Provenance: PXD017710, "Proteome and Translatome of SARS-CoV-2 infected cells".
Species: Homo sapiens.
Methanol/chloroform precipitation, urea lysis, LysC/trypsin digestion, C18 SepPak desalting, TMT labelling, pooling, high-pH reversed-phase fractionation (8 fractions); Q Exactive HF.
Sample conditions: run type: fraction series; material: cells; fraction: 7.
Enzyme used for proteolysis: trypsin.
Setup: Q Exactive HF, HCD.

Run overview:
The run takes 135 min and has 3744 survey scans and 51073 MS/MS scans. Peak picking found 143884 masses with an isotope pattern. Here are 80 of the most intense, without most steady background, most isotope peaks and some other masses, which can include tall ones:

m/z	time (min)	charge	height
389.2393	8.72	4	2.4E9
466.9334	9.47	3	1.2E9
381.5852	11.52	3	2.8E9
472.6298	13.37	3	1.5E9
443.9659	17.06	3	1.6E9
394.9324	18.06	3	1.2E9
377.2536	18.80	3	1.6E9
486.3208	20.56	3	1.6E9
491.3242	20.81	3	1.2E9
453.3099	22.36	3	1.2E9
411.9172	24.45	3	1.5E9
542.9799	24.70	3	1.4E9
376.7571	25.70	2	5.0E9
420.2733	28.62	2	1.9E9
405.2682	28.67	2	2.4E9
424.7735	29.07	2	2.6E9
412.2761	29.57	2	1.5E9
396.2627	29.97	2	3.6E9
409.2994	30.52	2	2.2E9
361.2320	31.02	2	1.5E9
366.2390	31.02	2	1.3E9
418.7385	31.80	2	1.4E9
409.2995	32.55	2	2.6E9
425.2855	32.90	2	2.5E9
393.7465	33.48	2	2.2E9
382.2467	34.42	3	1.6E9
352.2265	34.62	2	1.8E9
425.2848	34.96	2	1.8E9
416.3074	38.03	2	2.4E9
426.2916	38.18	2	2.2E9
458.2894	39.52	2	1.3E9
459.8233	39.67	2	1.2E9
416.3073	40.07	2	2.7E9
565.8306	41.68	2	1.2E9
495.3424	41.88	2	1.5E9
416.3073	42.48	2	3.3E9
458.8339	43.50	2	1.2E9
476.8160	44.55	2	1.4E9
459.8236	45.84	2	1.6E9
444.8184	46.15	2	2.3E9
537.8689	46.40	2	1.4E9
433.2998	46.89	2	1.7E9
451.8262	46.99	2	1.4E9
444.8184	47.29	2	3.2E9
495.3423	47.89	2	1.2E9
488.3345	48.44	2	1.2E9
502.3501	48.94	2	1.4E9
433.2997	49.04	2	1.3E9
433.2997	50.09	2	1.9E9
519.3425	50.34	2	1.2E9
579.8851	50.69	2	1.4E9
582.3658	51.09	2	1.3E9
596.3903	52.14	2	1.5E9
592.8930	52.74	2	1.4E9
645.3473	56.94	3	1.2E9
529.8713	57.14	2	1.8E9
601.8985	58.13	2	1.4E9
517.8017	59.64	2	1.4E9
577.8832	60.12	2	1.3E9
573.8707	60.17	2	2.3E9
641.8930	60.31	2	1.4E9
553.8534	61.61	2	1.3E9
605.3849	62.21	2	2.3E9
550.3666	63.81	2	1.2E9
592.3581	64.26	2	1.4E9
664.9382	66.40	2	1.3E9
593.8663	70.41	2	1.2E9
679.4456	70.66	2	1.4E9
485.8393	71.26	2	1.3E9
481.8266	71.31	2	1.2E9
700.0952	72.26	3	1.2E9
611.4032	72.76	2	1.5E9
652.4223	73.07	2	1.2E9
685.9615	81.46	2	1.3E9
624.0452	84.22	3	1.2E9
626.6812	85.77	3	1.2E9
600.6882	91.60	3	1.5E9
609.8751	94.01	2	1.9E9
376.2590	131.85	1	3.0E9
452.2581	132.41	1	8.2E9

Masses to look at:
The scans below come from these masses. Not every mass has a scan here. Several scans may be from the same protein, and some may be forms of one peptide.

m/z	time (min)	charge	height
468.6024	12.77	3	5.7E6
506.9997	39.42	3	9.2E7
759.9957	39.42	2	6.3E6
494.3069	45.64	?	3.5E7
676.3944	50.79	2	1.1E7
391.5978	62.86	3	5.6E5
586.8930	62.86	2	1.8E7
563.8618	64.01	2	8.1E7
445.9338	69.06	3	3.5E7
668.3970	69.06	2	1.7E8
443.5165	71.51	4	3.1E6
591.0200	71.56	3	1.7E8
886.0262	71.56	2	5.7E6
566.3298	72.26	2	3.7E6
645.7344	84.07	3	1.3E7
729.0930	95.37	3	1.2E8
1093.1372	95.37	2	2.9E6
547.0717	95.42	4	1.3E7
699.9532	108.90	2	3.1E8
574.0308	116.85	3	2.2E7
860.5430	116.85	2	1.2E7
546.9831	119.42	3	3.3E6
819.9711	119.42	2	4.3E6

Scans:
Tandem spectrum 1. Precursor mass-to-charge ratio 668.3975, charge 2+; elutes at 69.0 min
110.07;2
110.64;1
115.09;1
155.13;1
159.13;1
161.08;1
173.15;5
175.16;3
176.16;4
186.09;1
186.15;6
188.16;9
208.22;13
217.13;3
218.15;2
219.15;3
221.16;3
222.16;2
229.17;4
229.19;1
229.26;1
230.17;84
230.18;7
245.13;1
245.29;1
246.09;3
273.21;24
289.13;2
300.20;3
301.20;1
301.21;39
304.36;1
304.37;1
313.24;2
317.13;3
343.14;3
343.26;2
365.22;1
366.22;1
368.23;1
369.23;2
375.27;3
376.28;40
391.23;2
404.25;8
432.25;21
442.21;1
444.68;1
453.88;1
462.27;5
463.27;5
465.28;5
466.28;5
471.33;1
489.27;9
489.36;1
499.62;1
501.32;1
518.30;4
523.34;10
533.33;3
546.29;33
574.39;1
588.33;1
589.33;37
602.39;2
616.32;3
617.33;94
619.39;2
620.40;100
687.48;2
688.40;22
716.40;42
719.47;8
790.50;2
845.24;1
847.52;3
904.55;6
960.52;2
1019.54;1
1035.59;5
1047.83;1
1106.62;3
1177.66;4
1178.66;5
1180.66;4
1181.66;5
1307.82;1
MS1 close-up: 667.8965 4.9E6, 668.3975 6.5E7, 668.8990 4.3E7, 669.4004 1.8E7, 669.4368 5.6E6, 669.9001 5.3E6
Top candidate: [+229.1629]-AMGGAVPFK[+229.1629] (near certain)
Source protein: Phosphoserine phosphatase (PSPH, P78330)
Matched peaks: 376.28 y1 +K[+229.1629] | 523.34 y2 +F | 620.40 y3 +P | 719.47 y4 +V | 790.50 y5 +A | 847.52 y6 +G | 904.55 y7 +G | 1035.59 y8 +M | 518.30 y8^2 | 301.21 b1 +[+229.1629]-A | 432.25 b2 +M | 489.27 b3 +G | 546.29 b4 +G | 617.33 b5 +A | 716.40 b6 +V | 960.52 b8 +PF | 602.39 y3-18 | 273.21 a1 | 404.25 a2 | 589.33 a5 | 688.40 a6 | 186.09 internal-GGA | 217.13 internal-PF-28 | 245.13 internal-PF | 246.09 internal-MGG | 317.13 internal-MGGA | 230.17 tag ion

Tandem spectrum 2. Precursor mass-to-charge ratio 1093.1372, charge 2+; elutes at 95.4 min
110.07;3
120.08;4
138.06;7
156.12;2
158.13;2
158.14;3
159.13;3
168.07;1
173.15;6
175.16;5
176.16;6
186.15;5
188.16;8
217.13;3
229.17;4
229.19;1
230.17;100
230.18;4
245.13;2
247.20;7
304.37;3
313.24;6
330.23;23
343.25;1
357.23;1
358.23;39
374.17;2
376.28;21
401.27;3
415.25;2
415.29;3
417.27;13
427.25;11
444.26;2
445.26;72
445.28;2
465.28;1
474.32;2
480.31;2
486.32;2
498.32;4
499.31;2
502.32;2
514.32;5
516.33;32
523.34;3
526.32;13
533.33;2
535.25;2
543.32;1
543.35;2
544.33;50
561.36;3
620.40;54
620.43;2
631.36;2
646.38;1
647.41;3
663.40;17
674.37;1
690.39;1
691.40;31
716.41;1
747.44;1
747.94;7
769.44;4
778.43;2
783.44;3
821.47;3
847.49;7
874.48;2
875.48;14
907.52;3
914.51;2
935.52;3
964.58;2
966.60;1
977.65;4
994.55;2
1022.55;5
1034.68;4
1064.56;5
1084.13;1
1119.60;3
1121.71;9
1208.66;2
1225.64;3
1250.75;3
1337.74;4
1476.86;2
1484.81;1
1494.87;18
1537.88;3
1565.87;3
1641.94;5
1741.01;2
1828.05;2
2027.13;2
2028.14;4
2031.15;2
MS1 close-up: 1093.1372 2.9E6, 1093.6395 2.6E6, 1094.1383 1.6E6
Top candidate: [+229.1629]-QSVFPFESGK[+229.1629]PFK[+229.1629] (near certain)
Source protein: Galectin-3 (LGALS3, P17931)
Matched peaks: 376.28 y1 +K[+229.1629] | 523.34 y2 +F | 620.40 y3 +P | 977.65 y4 +K[+229.1629] | 1034.68 y5 +G | 1121.71 y6 +S | 561.36 y6^2 | 1250.75 y7 +E | 1494.87 y9 +PF | 747.94 y9^2 | 1641.94 y10 +F | 821.47 y10^2 | 1741.01 y11 +V | 1828.05 y12 +S | 358.23 b1 +[+229.1629]-Q | 445.26 b2 +S | 544.33 b3 +V | 691.40 b4 +F | 935.52 b6 +PF | 1064.56 b7 +E | 1565.87 b10 +SGK[+229.1629] | 783.44 b10^2 | 1476.86 y9-18 | 427.25 b2-18 | 526.32 b3-18 | 674.37 b4-17 | 330.23 a1 | 417.27 a2 | 516.33 a3 | 663.40 a4 | 907.52 a6 | 1537.88 a10 | 1084.13 p-18^2 | 217.13 internal-FP-28 | 245.13 internal-FP | 374.17 internal-PFE | 415.29 internal-GK[+229.1629] | 502.32 internal-SGK[+229.1629] | 631.36 internal-ESGK[+229.1629] | 875.48 internal-PFESGK[+229.1629] | 120.08 Imm-F | 230.17 tag ion

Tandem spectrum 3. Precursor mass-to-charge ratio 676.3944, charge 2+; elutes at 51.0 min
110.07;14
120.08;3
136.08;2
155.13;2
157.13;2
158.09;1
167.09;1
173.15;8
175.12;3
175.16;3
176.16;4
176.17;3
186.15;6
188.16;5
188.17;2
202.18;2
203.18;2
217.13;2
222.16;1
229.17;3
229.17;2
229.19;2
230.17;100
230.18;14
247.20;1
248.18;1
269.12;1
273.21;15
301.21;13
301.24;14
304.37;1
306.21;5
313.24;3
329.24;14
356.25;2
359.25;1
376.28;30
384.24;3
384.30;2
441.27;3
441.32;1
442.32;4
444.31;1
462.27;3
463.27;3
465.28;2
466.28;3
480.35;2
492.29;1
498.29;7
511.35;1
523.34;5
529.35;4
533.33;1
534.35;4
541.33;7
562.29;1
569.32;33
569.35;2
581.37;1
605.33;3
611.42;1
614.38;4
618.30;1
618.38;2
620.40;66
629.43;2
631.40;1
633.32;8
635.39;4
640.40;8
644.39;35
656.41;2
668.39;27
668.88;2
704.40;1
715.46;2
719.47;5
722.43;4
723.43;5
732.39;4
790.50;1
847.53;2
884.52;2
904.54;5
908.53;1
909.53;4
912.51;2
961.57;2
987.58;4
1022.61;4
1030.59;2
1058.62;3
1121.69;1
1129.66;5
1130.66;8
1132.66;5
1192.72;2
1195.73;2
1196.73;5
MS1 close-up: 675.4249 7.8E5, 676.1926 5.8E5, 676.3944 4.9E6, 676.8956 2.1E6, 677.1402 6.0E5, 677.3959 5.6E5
Against scan 1, the neutral mass is about 15.99 Da heavier. Recurring here: that scan's b1, y1, y2, y3, y4, y5, y6 and y7. Shifted by that mass: that scan's b4 to 562.29, b5 to 633.32, b6 to 732.39.
Top candidate: [+229.1629]-AM[+15.9949]GGAVPFK[+229.1629] (near certain)
Source protein: Phosphoserine phosphatase (PSPH, P78330)
Matched peaks: 376.28 y1 +K[+229.1629] | 523.34 y2 +F | 620.40 y3 +P | 719.47 y4 +V | 790.50 y5 +A | 847.53 y6 +G | 904.54 y7 +G | 301.21 b1 +[+229.1629]-A | 562.29 b4 +M[+15.9949]GG | 633.32 b5 +A | 732.39 b6 +V | 359.25 y1-17 | 987.58 y8-64 | 384.24 b2-64 | 441.27 b3-64 | 498.29 b4-64 | 569.32 b5-64 | 668.39 b6-64 | 912.51 b8-64 | 273.21 a1 | 605.33 a5 | 704.40 a6 | 644.39 p-64^2 | 120.08 Imm-F | 230.17 tag ion
Probably co-isolated: [+229.1629]-VISVSTGTK[+229.1629]/2 at m/z 675.42, with 442.32 b2 | 529.35 b3 | 534.35 y3 | 635.39 y4 | 715.46 b5 | 722.43 y5 | 908.53 y7

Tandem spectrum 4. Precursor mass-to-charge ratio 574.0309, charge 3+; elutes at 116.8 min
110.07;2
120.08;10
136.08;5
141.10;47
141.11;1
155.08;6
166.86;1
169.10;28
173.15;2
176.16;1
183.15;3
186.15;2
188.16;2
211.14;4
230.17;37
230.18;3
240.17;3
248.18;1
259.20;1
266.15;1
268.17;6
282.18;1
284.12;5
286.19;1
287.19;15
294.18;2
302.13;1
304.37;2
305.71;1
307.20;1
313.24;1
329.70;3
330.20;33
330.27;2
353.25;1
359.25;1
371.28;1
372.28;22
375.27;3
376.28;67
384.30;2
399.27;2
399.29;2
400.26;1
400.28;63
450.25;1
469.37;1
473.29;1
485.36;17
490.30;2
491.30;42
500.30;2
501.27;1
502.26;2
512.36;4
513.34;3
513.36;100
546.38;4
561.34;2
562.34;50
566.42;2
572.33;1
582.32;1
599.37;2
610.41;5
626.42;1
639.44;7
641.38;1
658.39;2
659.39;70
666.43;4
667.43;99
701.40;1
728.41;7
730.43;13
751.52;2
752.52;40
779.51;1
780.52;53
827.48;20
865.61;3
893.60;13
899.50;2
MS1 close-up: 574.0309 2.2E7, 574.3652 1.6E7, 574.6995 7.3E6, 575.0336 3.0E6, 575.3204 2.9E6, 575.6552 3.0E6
Top candidate: [+229.1629]-GLLPGLLPAPADK[+229.1629] (near certain)
Source protein: Enhancer of mRNA-decapping protein 4 (EDC4, Q6P2E9)
Matched peaks: 376.28 y1 +K[+229.1629] | 491.30 y2 +D | 562.34 y3 +A | 659.39 y4 +P | 330.20 y4^2 | 730.43 y5 +A | 827.48 y6 +P | 287.19 b1 +[+229.1629]-G | 400.28 b2 +L | 513.36 b3 +L | 610.41 b4 +P | 667.43 b5 +G | 780.52 b6 +L | 893.60 b7 +L | 359.25 y1-17 | 473.29 y2-18 | 641.38 y4-18 | 259.20 a1 | 372.28 a2 | 485.36 a3 | 639.44 a5 | 752.52 a6 | 865.61 a7 | 141.10 internal-PA-28 | 155.08 internal-PG | 169.10 internal-PA | 183.15 internal-LP-28 | 211.14 internal-LP | 266.15 internal-PAP | 268.17 internal-LPG | 282.18 internal-LPA | 284.12 internal-PAD | 230.17 tag ion

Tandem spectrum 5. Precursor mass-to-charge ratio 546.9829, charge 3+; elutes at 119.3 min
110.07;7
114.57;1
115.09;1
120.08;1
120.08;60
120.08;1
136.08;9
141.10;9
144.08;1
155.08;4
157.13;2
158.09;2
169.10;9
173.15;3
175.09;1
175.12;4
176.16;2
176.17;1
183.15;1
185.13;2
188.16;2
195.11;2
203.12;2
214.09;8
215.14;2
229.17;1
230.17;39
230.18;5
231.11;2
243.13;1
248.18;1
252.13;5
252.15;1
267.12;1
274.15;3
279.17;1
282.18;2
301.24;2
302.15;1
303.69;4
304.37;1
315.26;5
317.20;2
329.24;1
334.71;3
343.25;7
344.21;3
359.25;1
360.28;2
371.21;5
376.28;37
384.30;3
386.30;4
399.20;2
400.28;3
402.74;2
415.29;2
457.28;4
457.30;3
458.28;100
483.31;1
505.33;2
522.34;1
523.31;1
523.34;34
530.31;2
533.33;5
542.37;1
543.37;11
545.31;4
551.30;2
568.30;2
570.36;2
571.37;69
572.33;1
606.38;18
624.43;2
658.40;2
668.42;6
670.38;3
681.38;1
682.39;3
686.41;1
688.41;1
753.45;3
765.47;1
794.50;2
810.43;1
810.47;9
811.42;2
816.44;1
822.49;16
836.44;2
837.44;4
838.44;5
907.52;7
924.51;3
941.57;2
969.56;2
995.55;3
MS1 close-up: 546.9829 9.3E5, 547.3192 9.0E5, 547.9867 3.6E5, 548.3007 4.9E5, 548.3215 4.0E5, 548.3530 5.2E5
Top candidate: [+229.1629]-LDLPPGFM[+15.9949]FK[+229.1629] (near certain)
Source protein: Myc box-dependent-interacting protein 1 (BIN1, O00499)
Matched peaks: 376.28 y1 +K[+229.1629] | 523.34 y2 +F | 670.38 y3 +M[+15.9949] | 343.25 b1 +[+229.1629]-L | 458.28 b2 +D | 571.37 b3 +L | 668.42 b4 +P | 765.47 b5 +P | 822.49 b6 +G | 969.56 b7 +F | 359.25 y1-17 | 505.33 y2-18 | 606.38 y3-64 | 753.45 y4-64 | 810.47 y5-64 | 907.52 y6-64 | 315.26 a1 | 543.37 a3 | 794.50 a6 | 941.57 a7 | 155.08 internal-PG | 195.11 internal-PP | 252.13 internal-PPG | 302.15 internal-PGF | 399.20 internal-PPGF | 120.08 Imm-F | 230.17 tag ion

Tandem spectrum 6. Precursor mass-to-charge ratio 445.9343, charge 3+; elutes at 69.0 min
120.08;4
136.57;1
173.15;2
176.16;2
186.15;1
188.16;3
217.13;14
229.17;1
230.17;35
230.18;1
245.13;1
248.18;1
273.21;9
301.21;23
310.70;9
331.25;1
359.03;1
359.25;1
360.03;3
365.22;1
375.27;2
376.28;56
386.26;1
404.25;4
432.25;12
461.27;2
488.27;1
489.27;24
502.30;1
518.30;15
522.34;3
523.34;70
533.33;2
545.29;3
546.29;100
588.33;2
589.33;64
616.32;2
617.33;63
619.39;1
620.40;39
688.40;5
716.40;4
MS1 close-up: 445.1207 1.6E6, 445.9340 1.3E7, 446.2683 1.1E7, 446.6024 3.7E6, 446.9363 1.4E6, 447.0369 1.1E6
The same neutral mass as scan 1, at another charge and at about the same time. Recurring here: that scan's b3, b4, b5, b6, y1, y2, y3 and y8^2.
Top candidate: [+229.1629]-AMGGAVPFK[+229.1629] (near certain)
Source protein: Phosphoserine phosphatase (PSPH, P78330)
Matched peaks: 376.28 y1 +K[+229.1629] | 523.34 y2 +F | 620.40 y3 +P | 310.70 y3^2 | 518.30 y8^2 | 301.21 b1 +[+229.1629]-A | 432.25 b2 +M | 489.27 b3 +G | 546.29 b4 +G | 617.33 b5 +A | 716.40 b6 +V | 359.25 y1-17 | 273.21 a1 | 404.25 a2 | 461.27 a3 | 589.33 a5 | 688.40 a6 | 217.13 internal-PF-28 | 245.13 internal-PF | 120.08 Imm-F | 230.17 tag ion

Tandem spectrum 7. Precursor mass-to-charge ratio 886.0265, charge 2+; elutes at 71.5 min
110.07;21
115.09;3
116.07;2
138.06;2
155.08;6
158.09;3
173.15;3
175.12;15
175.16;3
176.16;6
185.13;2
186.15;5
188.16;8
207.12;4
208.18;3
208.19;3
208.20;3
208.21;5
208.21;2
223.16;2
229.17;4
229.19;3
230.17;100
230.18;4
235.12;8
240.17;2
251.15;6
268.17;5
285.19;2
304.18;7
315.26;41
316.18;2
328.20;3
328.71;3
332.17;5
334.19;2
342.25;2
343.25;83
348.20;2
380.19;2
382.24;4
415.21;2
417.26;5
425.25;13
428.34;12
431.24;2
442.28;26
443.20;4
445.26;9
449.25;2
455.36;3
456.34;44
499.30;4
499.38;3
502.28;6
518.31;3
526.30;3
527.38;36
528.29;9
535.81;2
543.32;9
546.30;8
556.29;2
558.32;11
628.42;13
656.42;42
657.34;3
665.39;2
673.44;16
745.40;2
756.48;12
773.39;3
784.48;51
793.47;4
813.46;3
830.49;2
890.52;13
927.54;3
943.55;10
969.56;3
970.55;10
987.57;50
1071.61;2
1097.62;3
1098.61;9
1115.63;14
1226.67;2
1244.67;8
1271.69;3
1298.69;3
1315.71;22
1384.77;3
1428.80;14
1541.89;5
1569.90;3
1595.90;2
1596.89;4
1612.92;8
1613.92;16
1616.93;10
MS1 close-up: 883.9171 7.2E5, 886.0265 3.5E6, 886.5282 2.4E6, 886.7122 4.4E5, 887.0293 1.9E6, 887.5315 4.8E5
Top candidate: [+229.1629]-LIAEQPPHLTPGIR (near certain)
Source protein: Phosphoserine phosphatase (PSPH, P78330)
Matched peaks: 175.12 y1 +R | 442.28 y4 +PGI | 543.32 y5 +T | 793.47 y7 +HL | 890.52 y8 +P | 987.57 y9 +P | 1244.67 y11 +EQ | 1315.71 y12 +A | 1428.80 y13 +I | 343.25 b1 +[+229.1629]-L | 456.34 b2 +I | 527.38 b3 +A | 656.42 b4 +E | 784.48 b5 +Q | 1115.63 b8 +PPH | 558.32 b8^2 | 665.39 b10^2 +LT | 158.09 y1-17 | 328.20 y3-17 | 425.25 y4-17 | 526.30 y5-17 | 969.56 y9-18 | 970.55 y9-17 | 1226.67 y11-18 | 1298.69 y12-17 | 1097.62 b8-18 | 1098.61 b8-17 | 315.26 a1 | 428.34 a2 | 499.38 a3 | 628.42 a4 | 756.48 a5 | 155.08 internal-PG | 185.13 internal-IA | 207.12 internal-PH-28 | 223.16 internal-HL-28 | 235.12 internal-PH | 251.15 internal-HL | 268.17 internal-PGI | 332.17 internal-PPH | 348.20 internal-PHL | 445.26 internal-PPHL | 449.25 internal-PHLT | 546.30 internal-PPHLT | 110.07 Imm-H | 230.17 tag ion

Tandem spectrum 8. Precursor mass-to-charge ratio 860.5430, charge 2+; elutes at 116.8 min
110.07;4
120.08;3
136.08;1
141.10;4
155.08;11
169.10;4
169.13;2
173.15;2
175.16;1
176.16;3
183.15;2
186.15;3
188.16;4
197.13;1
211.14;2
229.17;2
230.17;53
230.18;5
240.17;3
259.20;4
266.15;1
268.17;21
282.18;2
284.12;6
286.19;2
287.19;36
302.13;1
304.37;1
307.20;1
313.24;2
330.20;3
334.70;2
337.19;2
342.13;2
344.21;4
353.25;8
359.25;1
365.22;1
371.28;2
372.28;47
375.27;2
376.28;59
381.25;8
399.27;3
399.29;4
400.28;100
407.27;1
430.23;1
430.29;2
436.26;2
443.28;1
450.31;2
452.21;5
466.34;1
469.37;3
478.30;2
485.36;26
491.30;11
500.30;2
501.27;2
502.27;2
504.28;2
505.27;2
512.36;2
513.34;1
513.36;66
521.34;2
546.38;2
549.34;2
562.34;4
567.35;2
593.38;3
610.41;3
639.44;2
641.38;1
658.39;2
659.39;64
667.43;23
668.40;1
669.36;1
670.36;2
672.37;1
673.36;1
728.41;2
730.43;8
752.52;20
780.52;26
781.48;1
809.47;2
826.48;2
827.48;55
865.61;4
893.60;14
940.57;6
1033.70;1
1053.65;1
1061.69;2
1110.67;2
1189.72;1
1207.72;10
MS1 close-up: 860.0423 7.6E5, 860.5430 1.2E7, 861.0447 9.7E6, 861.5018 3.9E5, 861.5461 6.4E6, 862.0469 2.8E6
Same neutral mass as scan 4, at another charge and at about the same time. The peaks in common include that scan's b6, b7, y1, y2, y3, y4, y5 and y6.
Top candidate: [+229.1629]-GLLPGLLPAPADK[+229.1629] (near certain)
Source protein: Enhancer of mRNA-decapping protein 4 (EDC4, Q6P2E9)
Matched peaks: 376.28 y1 +K[+229.1629] | 491.30 y2 +D | 562.34 y3 +A | 659.39 y4 +P | 730.43 y5 +A | 827.48 y6 +P | 940.57 y7 +L | 1053.65 y8 +L | 1110.67 y9 +G | 1207.72 y10 +P | 287.19 b1 +[+229.1629]-G | 400.28 b2 +L | 513.36 b3 +L | 610.41 b4 +P | 667.43 b5 +G | 780.52 b6 +L | 893.60 b7 +L | 1061.69 b9 +PA | 359.25 y1-17 | 641.38 y4-18 | 809.47 y6-18 | 1189.72 y10-18 | 259.20 a1 | 372.28 a2 | 485.36 a3 | 639.44 a5 | 752.52 a6 | 865.61 a7 | 1033.70 a9 | 141.10 internal-PA-28 | 155.08 internal-PG | 169.10 internal-PA | 183.15 internal-LP-28 | 211.14 internal-LP | 266.15 internal-PAP | 268.17 internal-LPG | 282.18 internal-LPA | 284.12 internal-PAD | 337.19 internal-PAPA | 381.25 internal-LLPG | 452.21 internal-PAPAD | 478.30 internal-PGLLP | 549.34 internal-PGLLPA | 230.17 tag ion

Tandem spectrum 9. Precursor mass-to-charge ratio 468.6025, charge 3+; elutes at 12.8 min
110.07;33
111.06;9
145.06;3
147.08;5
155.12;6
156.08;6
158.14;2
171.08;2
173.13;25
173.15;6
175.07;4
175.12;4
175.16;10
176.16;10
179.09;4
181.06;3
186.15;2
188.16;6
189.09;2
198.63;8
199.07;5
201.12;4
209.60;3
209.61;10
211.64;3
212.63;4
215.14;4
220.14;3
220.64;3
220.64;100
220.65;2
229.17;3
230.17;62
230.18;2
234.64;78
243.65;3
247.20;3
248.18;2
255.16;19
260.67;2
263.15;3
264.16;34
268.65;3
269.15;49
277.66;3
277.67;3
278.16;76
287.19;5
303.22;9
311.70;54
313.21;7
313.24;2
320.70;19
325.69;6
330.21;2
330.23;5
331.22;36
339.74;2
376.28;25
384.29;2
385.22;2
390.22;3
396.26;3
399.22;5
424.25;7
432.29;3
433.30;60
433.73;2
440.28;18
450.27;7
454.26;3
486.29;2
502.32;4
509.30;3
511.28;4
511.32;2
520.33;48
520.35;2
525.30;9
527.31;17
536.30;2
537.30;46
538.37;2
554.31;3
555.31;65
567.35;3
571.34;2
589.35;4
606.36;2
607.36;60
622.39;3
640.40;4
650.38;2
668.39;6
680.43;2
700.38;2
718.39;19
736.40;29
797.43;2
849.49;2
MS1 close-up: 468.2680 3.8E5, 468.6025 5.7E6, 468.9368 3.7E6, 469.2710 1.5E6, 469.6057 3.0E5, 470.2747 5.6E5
Top candidate: [+229.1629]-THSIESSGK[+229.1629] (near certain)
Source protein: Dual specificity mitogen-activated protein kinase kinase 4 (MAP2K4, P45985)
Matched peaks: 376.28 y1 +K[+229.1629] | 433.30 y2 +G | 520.33 y3 +S | 260.67 y3^2 | 607.36 y4 +S | 736.40 y5 +E | 849.49 y6 +I | 537.30 y8^2 +HS | 331.22 b1 +[+229.1629]-T | 234.64 b2^2 +H | 555.31 b3 +S | 278.16 b3^2 | 668.39 b4 +I | 797.43 b5 +E | 399.22 b5^2 | 502.32 y3-18 | 589.35 y4-18 | 718.39 y5-18 | 450.27 b2-18 | 269.15 b3-18^2 | 650.38 b4-18 | 325.69 b4-18^2 | 390.22 b5-18^2 | 433.73 b6-18^2 | 303.22 a1 | 440.28 a2 | 527.31 a3 | 640.40 a4 | 145.06 internal-SG | 147.08 internal-SS-28 | 173.13 internal-SI-28 | 175.07 internal-SS | 201.12 internal-SI | 110.07 Imm-H | 230.17 tag ion

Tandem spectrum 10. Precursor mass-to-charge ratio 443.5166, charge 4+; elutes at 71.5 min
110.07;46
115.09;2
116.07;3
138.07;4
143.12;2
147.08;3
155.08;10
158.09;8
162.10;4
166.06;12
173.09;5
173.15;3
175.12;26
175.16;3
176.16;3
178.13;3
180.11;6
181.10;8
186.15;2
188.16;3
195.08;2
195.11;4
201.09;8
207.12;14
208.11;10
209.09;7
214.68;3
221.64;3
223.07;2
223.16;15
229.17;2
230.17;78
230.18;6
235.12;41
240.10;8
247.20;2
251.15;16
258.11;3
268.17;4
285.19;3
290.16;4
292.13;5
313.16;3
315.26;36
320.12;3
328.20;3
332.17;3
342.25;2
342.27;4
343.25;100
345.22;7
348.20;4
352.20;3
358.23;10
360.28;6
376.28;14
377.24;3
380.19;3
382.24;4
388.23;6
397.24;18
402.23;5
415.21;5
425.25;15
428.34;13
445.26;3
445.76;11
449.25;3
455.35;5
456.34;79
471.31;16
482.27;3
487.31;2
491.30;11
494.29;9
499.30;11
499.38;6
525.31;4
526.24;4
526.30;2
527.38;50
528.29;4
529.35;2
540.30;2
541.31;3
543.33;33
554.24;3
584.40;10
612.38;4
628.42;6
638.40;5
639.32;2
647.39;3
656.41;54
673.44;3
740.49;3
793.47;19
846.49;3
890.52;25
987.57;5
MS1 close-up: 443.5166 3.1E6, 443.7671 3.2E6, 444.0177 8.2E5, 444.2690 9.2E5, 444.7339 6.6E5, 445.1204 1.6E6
The same neutral mass as scan 7, in a different charge state and at about the same time. Recurring here: that scan's b1, b2, b3, y1, y5, y7, y8 and y9.
Top candidate: [+229.1629]-LIAEQPPHLTPGIR (near certain)
Source protein: Phosphoserine phosphatase (PSPH, P78330)
Matched peaks: 175.12 y1 +R | 345.22 y3 +GI | 221.64 y4^2 +P | 543.33 y5 +T | 793.47 y7 +HL | 397.24 y7^2 | 890.52 y8 +P | 445.76 y8^2 | 987.57 y9 +P | 494.29 y9^2 | 343.25 b1 +[+229.1629]-L | 456.34 b2 +I | 527.38 b3 +A | 158.09 y1-17 | 328.20 y3-17 | 425.25 y4-17 | 525.31 y5-18 | 526.30 y5-17 | 388.23 y7-18^2 | 315.26 a1 | 428.34 a2 | 499.38 a3 | 155.08 internal-PG | 173.09 internal-AE-28 | 195.11 internal-PP | 201.09 internal-AE | 207.12 internal-PH-28 | 223.16 internal-HL-28 | 235.12 internal-PH | 240.10 internal-EQ-18 | 251.15 internal-HL | 258.11 internal-EQ | 268.17 internal-PGI | 332.17 internal-PPH | 348.20 internal-PHL | 352.20 internal-HLT | 445.26 internal-PPHL | 449.25 internal-PHLT | 110.07 Imm-H | 230.17 tag ion

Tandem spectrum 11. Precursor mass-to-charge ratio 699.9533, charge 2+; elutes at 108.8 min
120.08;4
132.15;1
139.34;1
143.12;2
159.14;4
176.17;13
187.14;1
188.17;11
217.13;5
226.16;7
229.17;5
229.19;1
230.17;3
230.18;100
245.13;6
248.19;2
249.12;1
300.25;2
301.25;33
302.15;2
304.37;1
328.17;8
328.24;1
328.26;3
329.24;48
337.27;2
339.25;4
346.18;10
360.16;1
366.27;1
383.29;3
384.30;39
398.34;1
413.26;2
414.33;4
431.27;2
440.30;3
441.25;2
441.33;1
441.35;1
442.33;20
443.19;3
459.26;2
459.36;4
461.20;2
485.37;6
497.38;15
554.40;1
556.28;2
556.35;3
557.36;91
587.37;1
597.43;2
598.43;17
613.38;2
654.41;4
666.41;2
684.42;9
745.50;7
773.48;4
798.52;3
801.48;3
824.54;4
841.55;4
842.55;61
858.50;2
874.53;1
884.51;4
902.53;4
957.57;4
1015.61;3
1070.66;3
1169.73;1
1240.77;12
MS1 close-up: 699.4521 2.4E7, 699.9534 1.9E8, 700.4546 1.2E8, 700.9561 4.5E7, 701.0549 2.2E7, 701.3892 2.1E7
Top candidate: no peptide assigned

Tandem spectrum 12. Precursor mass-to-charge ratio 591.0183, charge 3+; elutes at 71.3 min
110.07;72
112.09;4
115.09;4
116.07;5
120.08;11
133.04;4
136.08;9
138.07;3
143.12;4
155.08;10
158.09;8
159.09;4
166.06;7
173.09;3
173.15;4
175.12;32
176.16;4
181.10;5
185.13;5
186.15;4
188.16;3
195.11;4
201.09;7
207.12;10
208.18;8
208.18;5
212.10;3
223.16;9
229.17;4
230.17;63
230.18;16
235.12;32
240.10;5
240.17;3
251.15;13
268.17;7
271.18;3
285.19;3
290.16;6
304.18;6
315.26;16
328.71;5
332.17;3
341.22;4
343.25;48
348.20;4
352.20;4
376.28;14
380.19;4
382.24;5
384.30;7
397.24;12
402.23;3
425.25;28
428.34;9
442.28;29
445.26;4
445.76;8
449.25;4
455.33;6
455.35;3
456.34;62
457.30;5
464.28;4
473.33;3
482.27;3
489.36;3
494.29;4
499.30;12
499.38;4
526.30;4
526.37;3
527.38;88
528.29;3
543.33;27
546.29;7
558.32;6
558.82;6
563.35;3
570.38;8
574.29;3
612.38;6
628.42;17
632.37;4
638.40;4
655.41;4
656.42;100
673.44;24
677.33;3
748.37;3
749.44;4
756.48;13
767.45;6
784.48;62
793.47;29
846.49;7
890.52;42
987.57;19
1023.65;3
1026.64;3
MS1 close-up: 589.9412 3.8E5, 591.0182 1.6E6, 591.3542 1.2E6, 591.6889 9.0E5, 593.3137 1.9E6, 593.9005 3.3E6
The same neutral mass as scan 10, in a different charge state and at about the same time. Recurring here: scan 10's y1, y5, y7, y7^2, y8, y8^2, y9 and y9^2.
Top candidate: [+229.1629]-LIAEQPPHLTPGIR (near certain)
Source protein: Phosphoserine phosphatase (PSPH, P78330)
Matched peaks: 175.12 y1 +R | 442.28 y4 +PGI | 543.33 y5 +T | 793.47 y7 +HL | 397.24 y7^2 | 890.52 y8 +P | 445.76 y8^2 | 987.57 y9 +P | 494.29 y9^2 | 343.25 b1 +[+229.1629]-L | 456.34 b2 +I | 527.38 b3 +A | 656.42 b4 +E | 784.48 b5 +Q | 558.32 b8^2 +PPH | 158.09 y1-17 | 271.18 y2-17 | 425.25 y4-17 | 526.30 y5-17 | 767.45 b5-17 | 315.26 a1 | 428.34 a2 | 499.38 a3 | 628.42 a4 | 756.48 a5 | 155.08 internal-PG | 173.09 internal-AE-28 | 185.13 internal-IA | 195.11 internal-PP | 201.09 internal-AE | 207.12 internal-PH-28 | 223.16 internal-HL-28 | 235.12 internal-PH | 251.15 internal-HL | 268.17 internal-PGI | 332.17 internal-PPH | 348.20 internal-PHL | 352.20 internal-HLT | 445.26 internal-PPHL | 449.25 internal-PHLT | 110.07 Imm-H | 112.09 Imm-R-17 | 230.17 tag ion | 558.82 b8^2+i

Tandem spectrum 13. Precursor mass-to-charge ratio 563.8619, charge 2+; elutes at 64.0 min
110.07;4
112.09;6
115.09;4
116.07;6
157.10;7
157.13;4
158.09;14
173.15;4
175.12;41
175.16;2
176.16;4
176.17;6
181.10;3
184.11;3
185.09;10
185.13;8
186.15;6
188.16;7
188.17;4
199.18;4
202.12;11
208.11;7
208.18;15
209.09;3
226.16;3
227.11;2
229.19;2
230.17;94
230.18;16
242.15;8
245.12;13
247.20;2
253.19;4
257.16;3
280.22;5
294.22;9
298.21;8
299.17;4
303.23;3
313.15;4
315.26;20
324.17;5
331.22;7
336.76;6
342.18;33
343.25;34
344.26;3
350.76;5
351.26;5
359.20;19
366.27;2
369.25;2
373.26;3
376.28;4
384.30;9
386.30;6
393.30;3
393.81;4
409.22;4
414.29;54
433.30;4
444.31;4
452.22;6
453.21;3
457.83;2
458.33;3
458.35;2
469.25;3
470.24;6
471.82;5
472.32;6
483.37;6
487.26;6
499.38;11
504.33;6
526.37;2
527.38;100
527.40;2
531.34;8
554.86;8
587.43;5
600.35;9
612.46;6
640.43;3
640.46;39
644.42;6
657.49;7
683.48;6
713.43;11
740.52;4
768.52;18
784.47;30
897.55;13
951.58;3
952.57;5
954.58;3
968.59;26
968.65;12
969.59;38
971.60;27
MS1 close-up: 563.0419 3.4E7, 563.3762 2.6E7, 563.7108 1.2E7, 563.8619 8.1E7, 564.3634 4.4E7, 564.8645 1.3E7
Top candidate: [+229.1629]-LALIQPSR (near certain)
Source protein: Phosphoserine phosphatase (PSPH, P78330)
Matched peaks: 175.12 y1 +R | 359.20 y3 +PS | 487.26 y4 +Q | 600.35 y5 +I | 713.43 y6 +L | 784.47 y7 +A | 343.25 b1 +[+229.1629]-L | 414.29 b2 +A | 527.38 b3 +L | 640.46 b4 +I | 768.52 b5 +Q | 158.09 y1-17 | 245.12 y2-17 | 342.18 y3-17 | 469.25 y4-18 | 470.24 y4-17 | 315.26 a1 | 386.30 a2 | 499.38 a3 | 612.46 a4 | 740.52 a5 | 554.86 p-18^2 | 157.10 internal-PS-28 | 157.13 internal-AL-28 | 185.09 internal-PS | 185.13 internal-AL | 242.15 internal-IQ | 298.21 internal-ALI | 313.15 internal-QPS | 112.09 Imm-R-17 | 230.17 tag ion

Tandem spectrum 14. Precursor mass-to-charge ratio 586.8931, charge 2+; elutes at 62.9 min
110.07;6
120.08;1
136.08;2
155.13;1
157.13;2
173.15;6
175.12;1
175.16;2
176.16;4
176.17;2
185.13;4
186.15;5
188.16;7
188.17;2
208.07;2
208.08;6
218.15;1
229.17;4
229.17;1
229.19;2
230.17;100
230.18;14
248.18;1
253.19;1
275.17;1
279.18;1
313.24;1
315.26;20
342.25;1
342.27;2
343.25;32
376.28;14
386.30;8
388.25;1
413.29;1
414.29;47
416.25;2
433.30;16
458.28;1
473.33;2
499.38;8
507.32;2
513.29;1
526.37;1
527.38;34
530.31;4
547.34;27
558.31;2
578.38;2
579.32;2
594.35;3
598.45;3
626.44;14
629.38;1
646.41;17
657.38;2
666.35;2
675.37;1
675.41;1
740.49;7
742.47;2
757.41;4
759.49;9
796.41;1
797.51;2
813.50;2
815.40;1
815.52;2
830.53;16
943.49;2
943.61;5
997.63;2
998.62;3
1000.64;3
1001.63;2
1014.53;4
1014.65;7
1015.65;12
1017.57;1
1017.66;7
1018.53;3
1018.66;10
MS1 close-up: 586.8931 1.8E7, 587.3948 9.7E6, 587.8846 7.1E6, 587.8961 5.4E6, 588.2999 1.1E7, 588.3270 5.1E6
Top candidate: [+229.1629]-LALVNGK[+229.1629] (near certain)
Source protein: Enhancer of mRNA-decapping protein 4 (EDC4, Q6P2E9)
Matched peaks: 376.28 y1 +K[+229.1629] | 433.30 y2 +G | 547.34 y3 +N | 646.41 y4 +V | 759.49 y5 +L | 830.53 y6 +A | 343.25 b1 +[+229.1629]-L | 414.29 b2 +A | 527.38 b3 +L | 626.44 b4 +V | 740.49 b5 +N | 797.51 b6 +G | 530.31 y3-17 | 629.38 y4-17 | 742.47 y5-17 | 813.50 y6-17 | 315.26 a1 | 386.30 a2 | 499.38 a3 | 598.45 a4 | 578.38 p-17^2 | 157.13 internal-AL-28 | 185.13 internal-AL | 230.17 tag ion

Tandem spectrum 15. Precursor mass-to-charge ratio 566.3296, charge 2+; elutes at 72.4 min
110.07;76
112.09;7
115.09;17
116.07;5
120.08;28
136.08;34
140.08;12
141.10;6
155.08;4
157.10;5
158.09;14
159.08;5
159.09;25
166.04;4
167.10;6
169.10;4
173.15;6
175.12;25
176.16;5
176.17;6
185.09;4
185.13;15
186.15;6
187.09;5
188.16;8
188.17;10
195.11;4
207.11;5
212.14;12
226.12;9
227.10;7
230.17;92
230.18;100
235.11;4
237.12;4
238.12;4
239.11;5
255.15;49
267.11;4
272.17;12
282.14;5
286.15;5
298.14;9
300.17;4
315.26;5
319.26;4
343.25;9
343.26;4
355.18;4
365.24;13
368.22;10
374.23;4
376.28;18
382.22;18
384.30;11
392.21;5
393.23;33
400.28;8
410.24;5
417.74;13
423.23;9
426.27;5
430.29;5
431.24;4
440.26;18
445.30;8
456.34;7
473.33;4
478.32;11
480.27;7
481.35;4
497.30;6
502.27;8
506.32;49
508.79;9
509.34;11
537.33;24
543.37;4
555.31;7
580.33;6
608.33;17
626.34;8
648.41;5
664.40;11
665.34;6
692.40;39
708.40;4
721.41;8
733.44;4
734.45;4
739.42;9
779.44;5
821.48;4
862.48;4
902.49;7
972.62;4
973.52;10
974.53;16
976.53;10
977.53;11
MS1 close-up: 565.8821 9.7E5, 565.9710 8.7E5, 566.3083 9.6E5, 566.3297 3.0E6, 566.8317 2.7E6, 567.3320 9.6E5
Top candidate: [+229.1629]-YLWPAPR (very likely)
Source protein: Epididymis-specific alpha-mannosidase (MAN2B2, Q9Y2E5)
Matched peaks: 175.12 y1 +R | 272.17 y2 +P | 440.26 y4 +PA | 626.34 y5 +W | 739.42 y6 +L | 393.23 b1 +[+229.1629]-Y | 506.32 b2 +L | 692.40 b3 +W | 158.09 y1-17 | 255.15 y2-17 | 423.23 y4-17 | 365.24 a1 | 478.32 a2 | 664.40 a3 | 355.18 internal-WPA | 112.09 Imm-R-17 | 136.08 Imm-Y | 159.09 Imm-W | 230.17 tag ion

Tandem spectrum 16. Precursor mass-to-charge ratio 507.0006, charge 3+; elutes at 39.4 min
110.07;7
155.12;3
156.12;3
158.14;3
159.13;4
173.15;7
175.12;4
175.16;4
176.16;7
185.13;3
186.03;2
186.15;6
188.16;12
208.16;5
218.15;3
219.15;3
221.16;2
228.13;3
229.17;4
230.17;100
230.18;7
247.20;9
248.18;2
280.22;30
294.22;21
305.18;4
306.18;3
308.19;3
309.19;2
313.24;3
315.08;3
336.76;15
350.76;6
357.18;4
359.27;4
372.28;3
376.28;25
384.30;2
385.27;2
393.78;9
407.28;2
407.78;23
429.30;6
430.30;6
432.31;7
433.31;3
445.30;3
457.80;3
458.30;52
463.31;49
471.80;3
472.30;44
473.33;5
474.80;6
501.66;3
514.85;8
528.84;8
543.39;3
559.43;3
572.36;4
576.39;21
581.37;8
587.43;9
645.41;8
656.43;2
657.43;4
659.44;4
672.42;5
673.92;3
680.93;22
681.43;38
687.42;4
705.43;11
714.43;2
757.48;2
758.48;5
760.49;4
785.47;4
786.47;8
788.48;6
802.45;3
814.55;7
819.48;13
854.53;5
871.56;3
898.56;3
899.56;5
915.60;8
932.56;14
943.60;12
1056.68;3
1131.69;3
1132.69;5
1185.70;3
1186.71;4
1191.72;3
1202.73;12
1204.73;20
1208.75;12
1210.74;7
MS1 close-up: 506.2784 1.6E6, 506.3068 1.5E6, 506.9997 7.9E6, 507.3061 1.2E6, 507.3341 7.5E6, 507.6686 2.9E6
Top candidate: [+229.1629]-K[+229.1629]LNEISK[+229.1629] (very likely)
Source protein: Galectin-3 (LGALS3, P17931) (or a close relative)
Matched peaks: 376.28 y1 +K[+229.1629] | 463.31 y2 +S | 576.39 y3 +I | 705.43 y4 +E | 819.48 y5 +N | 932.56 y6 +L | 587.43 b1 +[+229.1629]-K[+229.1629] | 294.22 b1^2 | 350.76 b2^2 +L | 814.55 b3 +N | 407.78 b3^2 | 943.60 b4 +E | 472.30 b4^2 | 1056.68 b5 +I | 528.84 b5^2 | 572.36 b6^2 +S | 445.30 y2-18 | 687.42 y4-18 | 802.45 y5-17 | 559.43 a1 | 915.60 a4 | 357.18 internal-LNE | 230.17 tag ion

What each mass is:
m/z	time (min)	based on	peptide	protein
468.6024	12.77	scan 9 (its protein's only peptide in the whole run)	[+229.1629]-THSIESSGK[+229.1629]	MAP2K4 (rests on one peptide)
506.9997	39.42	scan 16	[+229.1629]-K[+229.1629]LNEISK[+229.1629]	LGALS3 (or a close relative)
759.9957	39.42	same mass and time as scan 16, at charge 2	[+229.1629]-K[+229.1629]LNEISK[+229.1629]	LGALS3 (or a close relative)
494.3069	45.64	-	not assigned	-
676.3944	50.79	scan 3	[+229.1629]-AM[+15.9949]GGAVPFK[+229.1629]	PSPH
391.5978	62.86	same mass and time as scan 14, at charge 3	[+229.1629]-LALVNGK[+229.1629]	EDC4
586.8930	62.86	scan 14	[+229.1629]-LALVNGK[+229.1629]	EDC4
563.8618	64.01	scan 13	[+229.1629]-LALIQPSR	PSPH
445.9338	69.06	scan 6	[+229.1629]-AMGGAVPFK[+229.1629]	PSPH
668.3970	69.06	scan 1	[+229.1629]-AMGGAVPFK[+229.1629]	PSPH
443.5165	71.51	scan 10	[+229.1629]-LIAEQPPHLTPGIR	PSPH
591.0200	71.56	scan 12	[+229.1629]-LIAEQPPHLTPGIR	PSPH
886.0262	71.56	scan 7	[+229.1629]-LIAEQPPHLTPGIR	PSPH
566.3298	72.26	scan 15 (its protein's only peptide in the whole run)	[+229.1629]-YLWPAPR	MAN2B2 (rests on one peptide)
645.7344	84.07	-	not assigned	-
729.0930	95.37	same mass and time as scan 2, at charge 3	[+229.1629]-QSVFPFESGK[+229.1629]PFK[+229.1629]	LGALS3
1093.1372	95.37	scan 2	[+229.1629]-QSVFPFESGK[+229.1629]PFK[+229.1629]	LGALS3
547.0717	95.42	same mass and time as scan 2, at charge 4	[+229.1629]-QSVFPFESGK[+229.1629]PFK[+229.1629]	LGALS3
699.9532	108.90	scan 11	not assigned	-
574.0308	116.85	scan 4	[+229.1629]-GLLPGLLPAPADK[+229.1629]	EDC4
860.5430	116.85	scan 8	[+229.1629]-GLLPGLLPAPADK[+229.1629]	EDC4
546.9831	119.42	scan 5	[+229.1629]-LDLPPGFM[+15.9949]FK[+229.1629]	BIN1
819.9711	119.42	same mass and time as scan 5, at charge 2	[+229.1629]-LDLPPGFM[+15.9949]FK[+229.1629]	BIN1

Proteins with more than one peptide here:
- Scans 1, 3, 6, 7, 10, 12 and 13: 3 peptides of Phosphoserine phosphatase (PSPH, P78330). These scans cover residues 51-59, 66-73 and 79-92 of its 225 residues.
- Scans 2 and 16: 2 peptides of Galectin-3 (LGALS3, P17931). These scans cover residues 187-199 and 227-233 of its 250 residues. 1 of the peptides could also come from a close relative.
- Scans 4, 8 and 14: 2 peptides of Enhancer of mRNA-decapping protein 4 (EDC4, Q6P2E9). These scans cover residues 206-212 and 679-691 of its 1401 residues.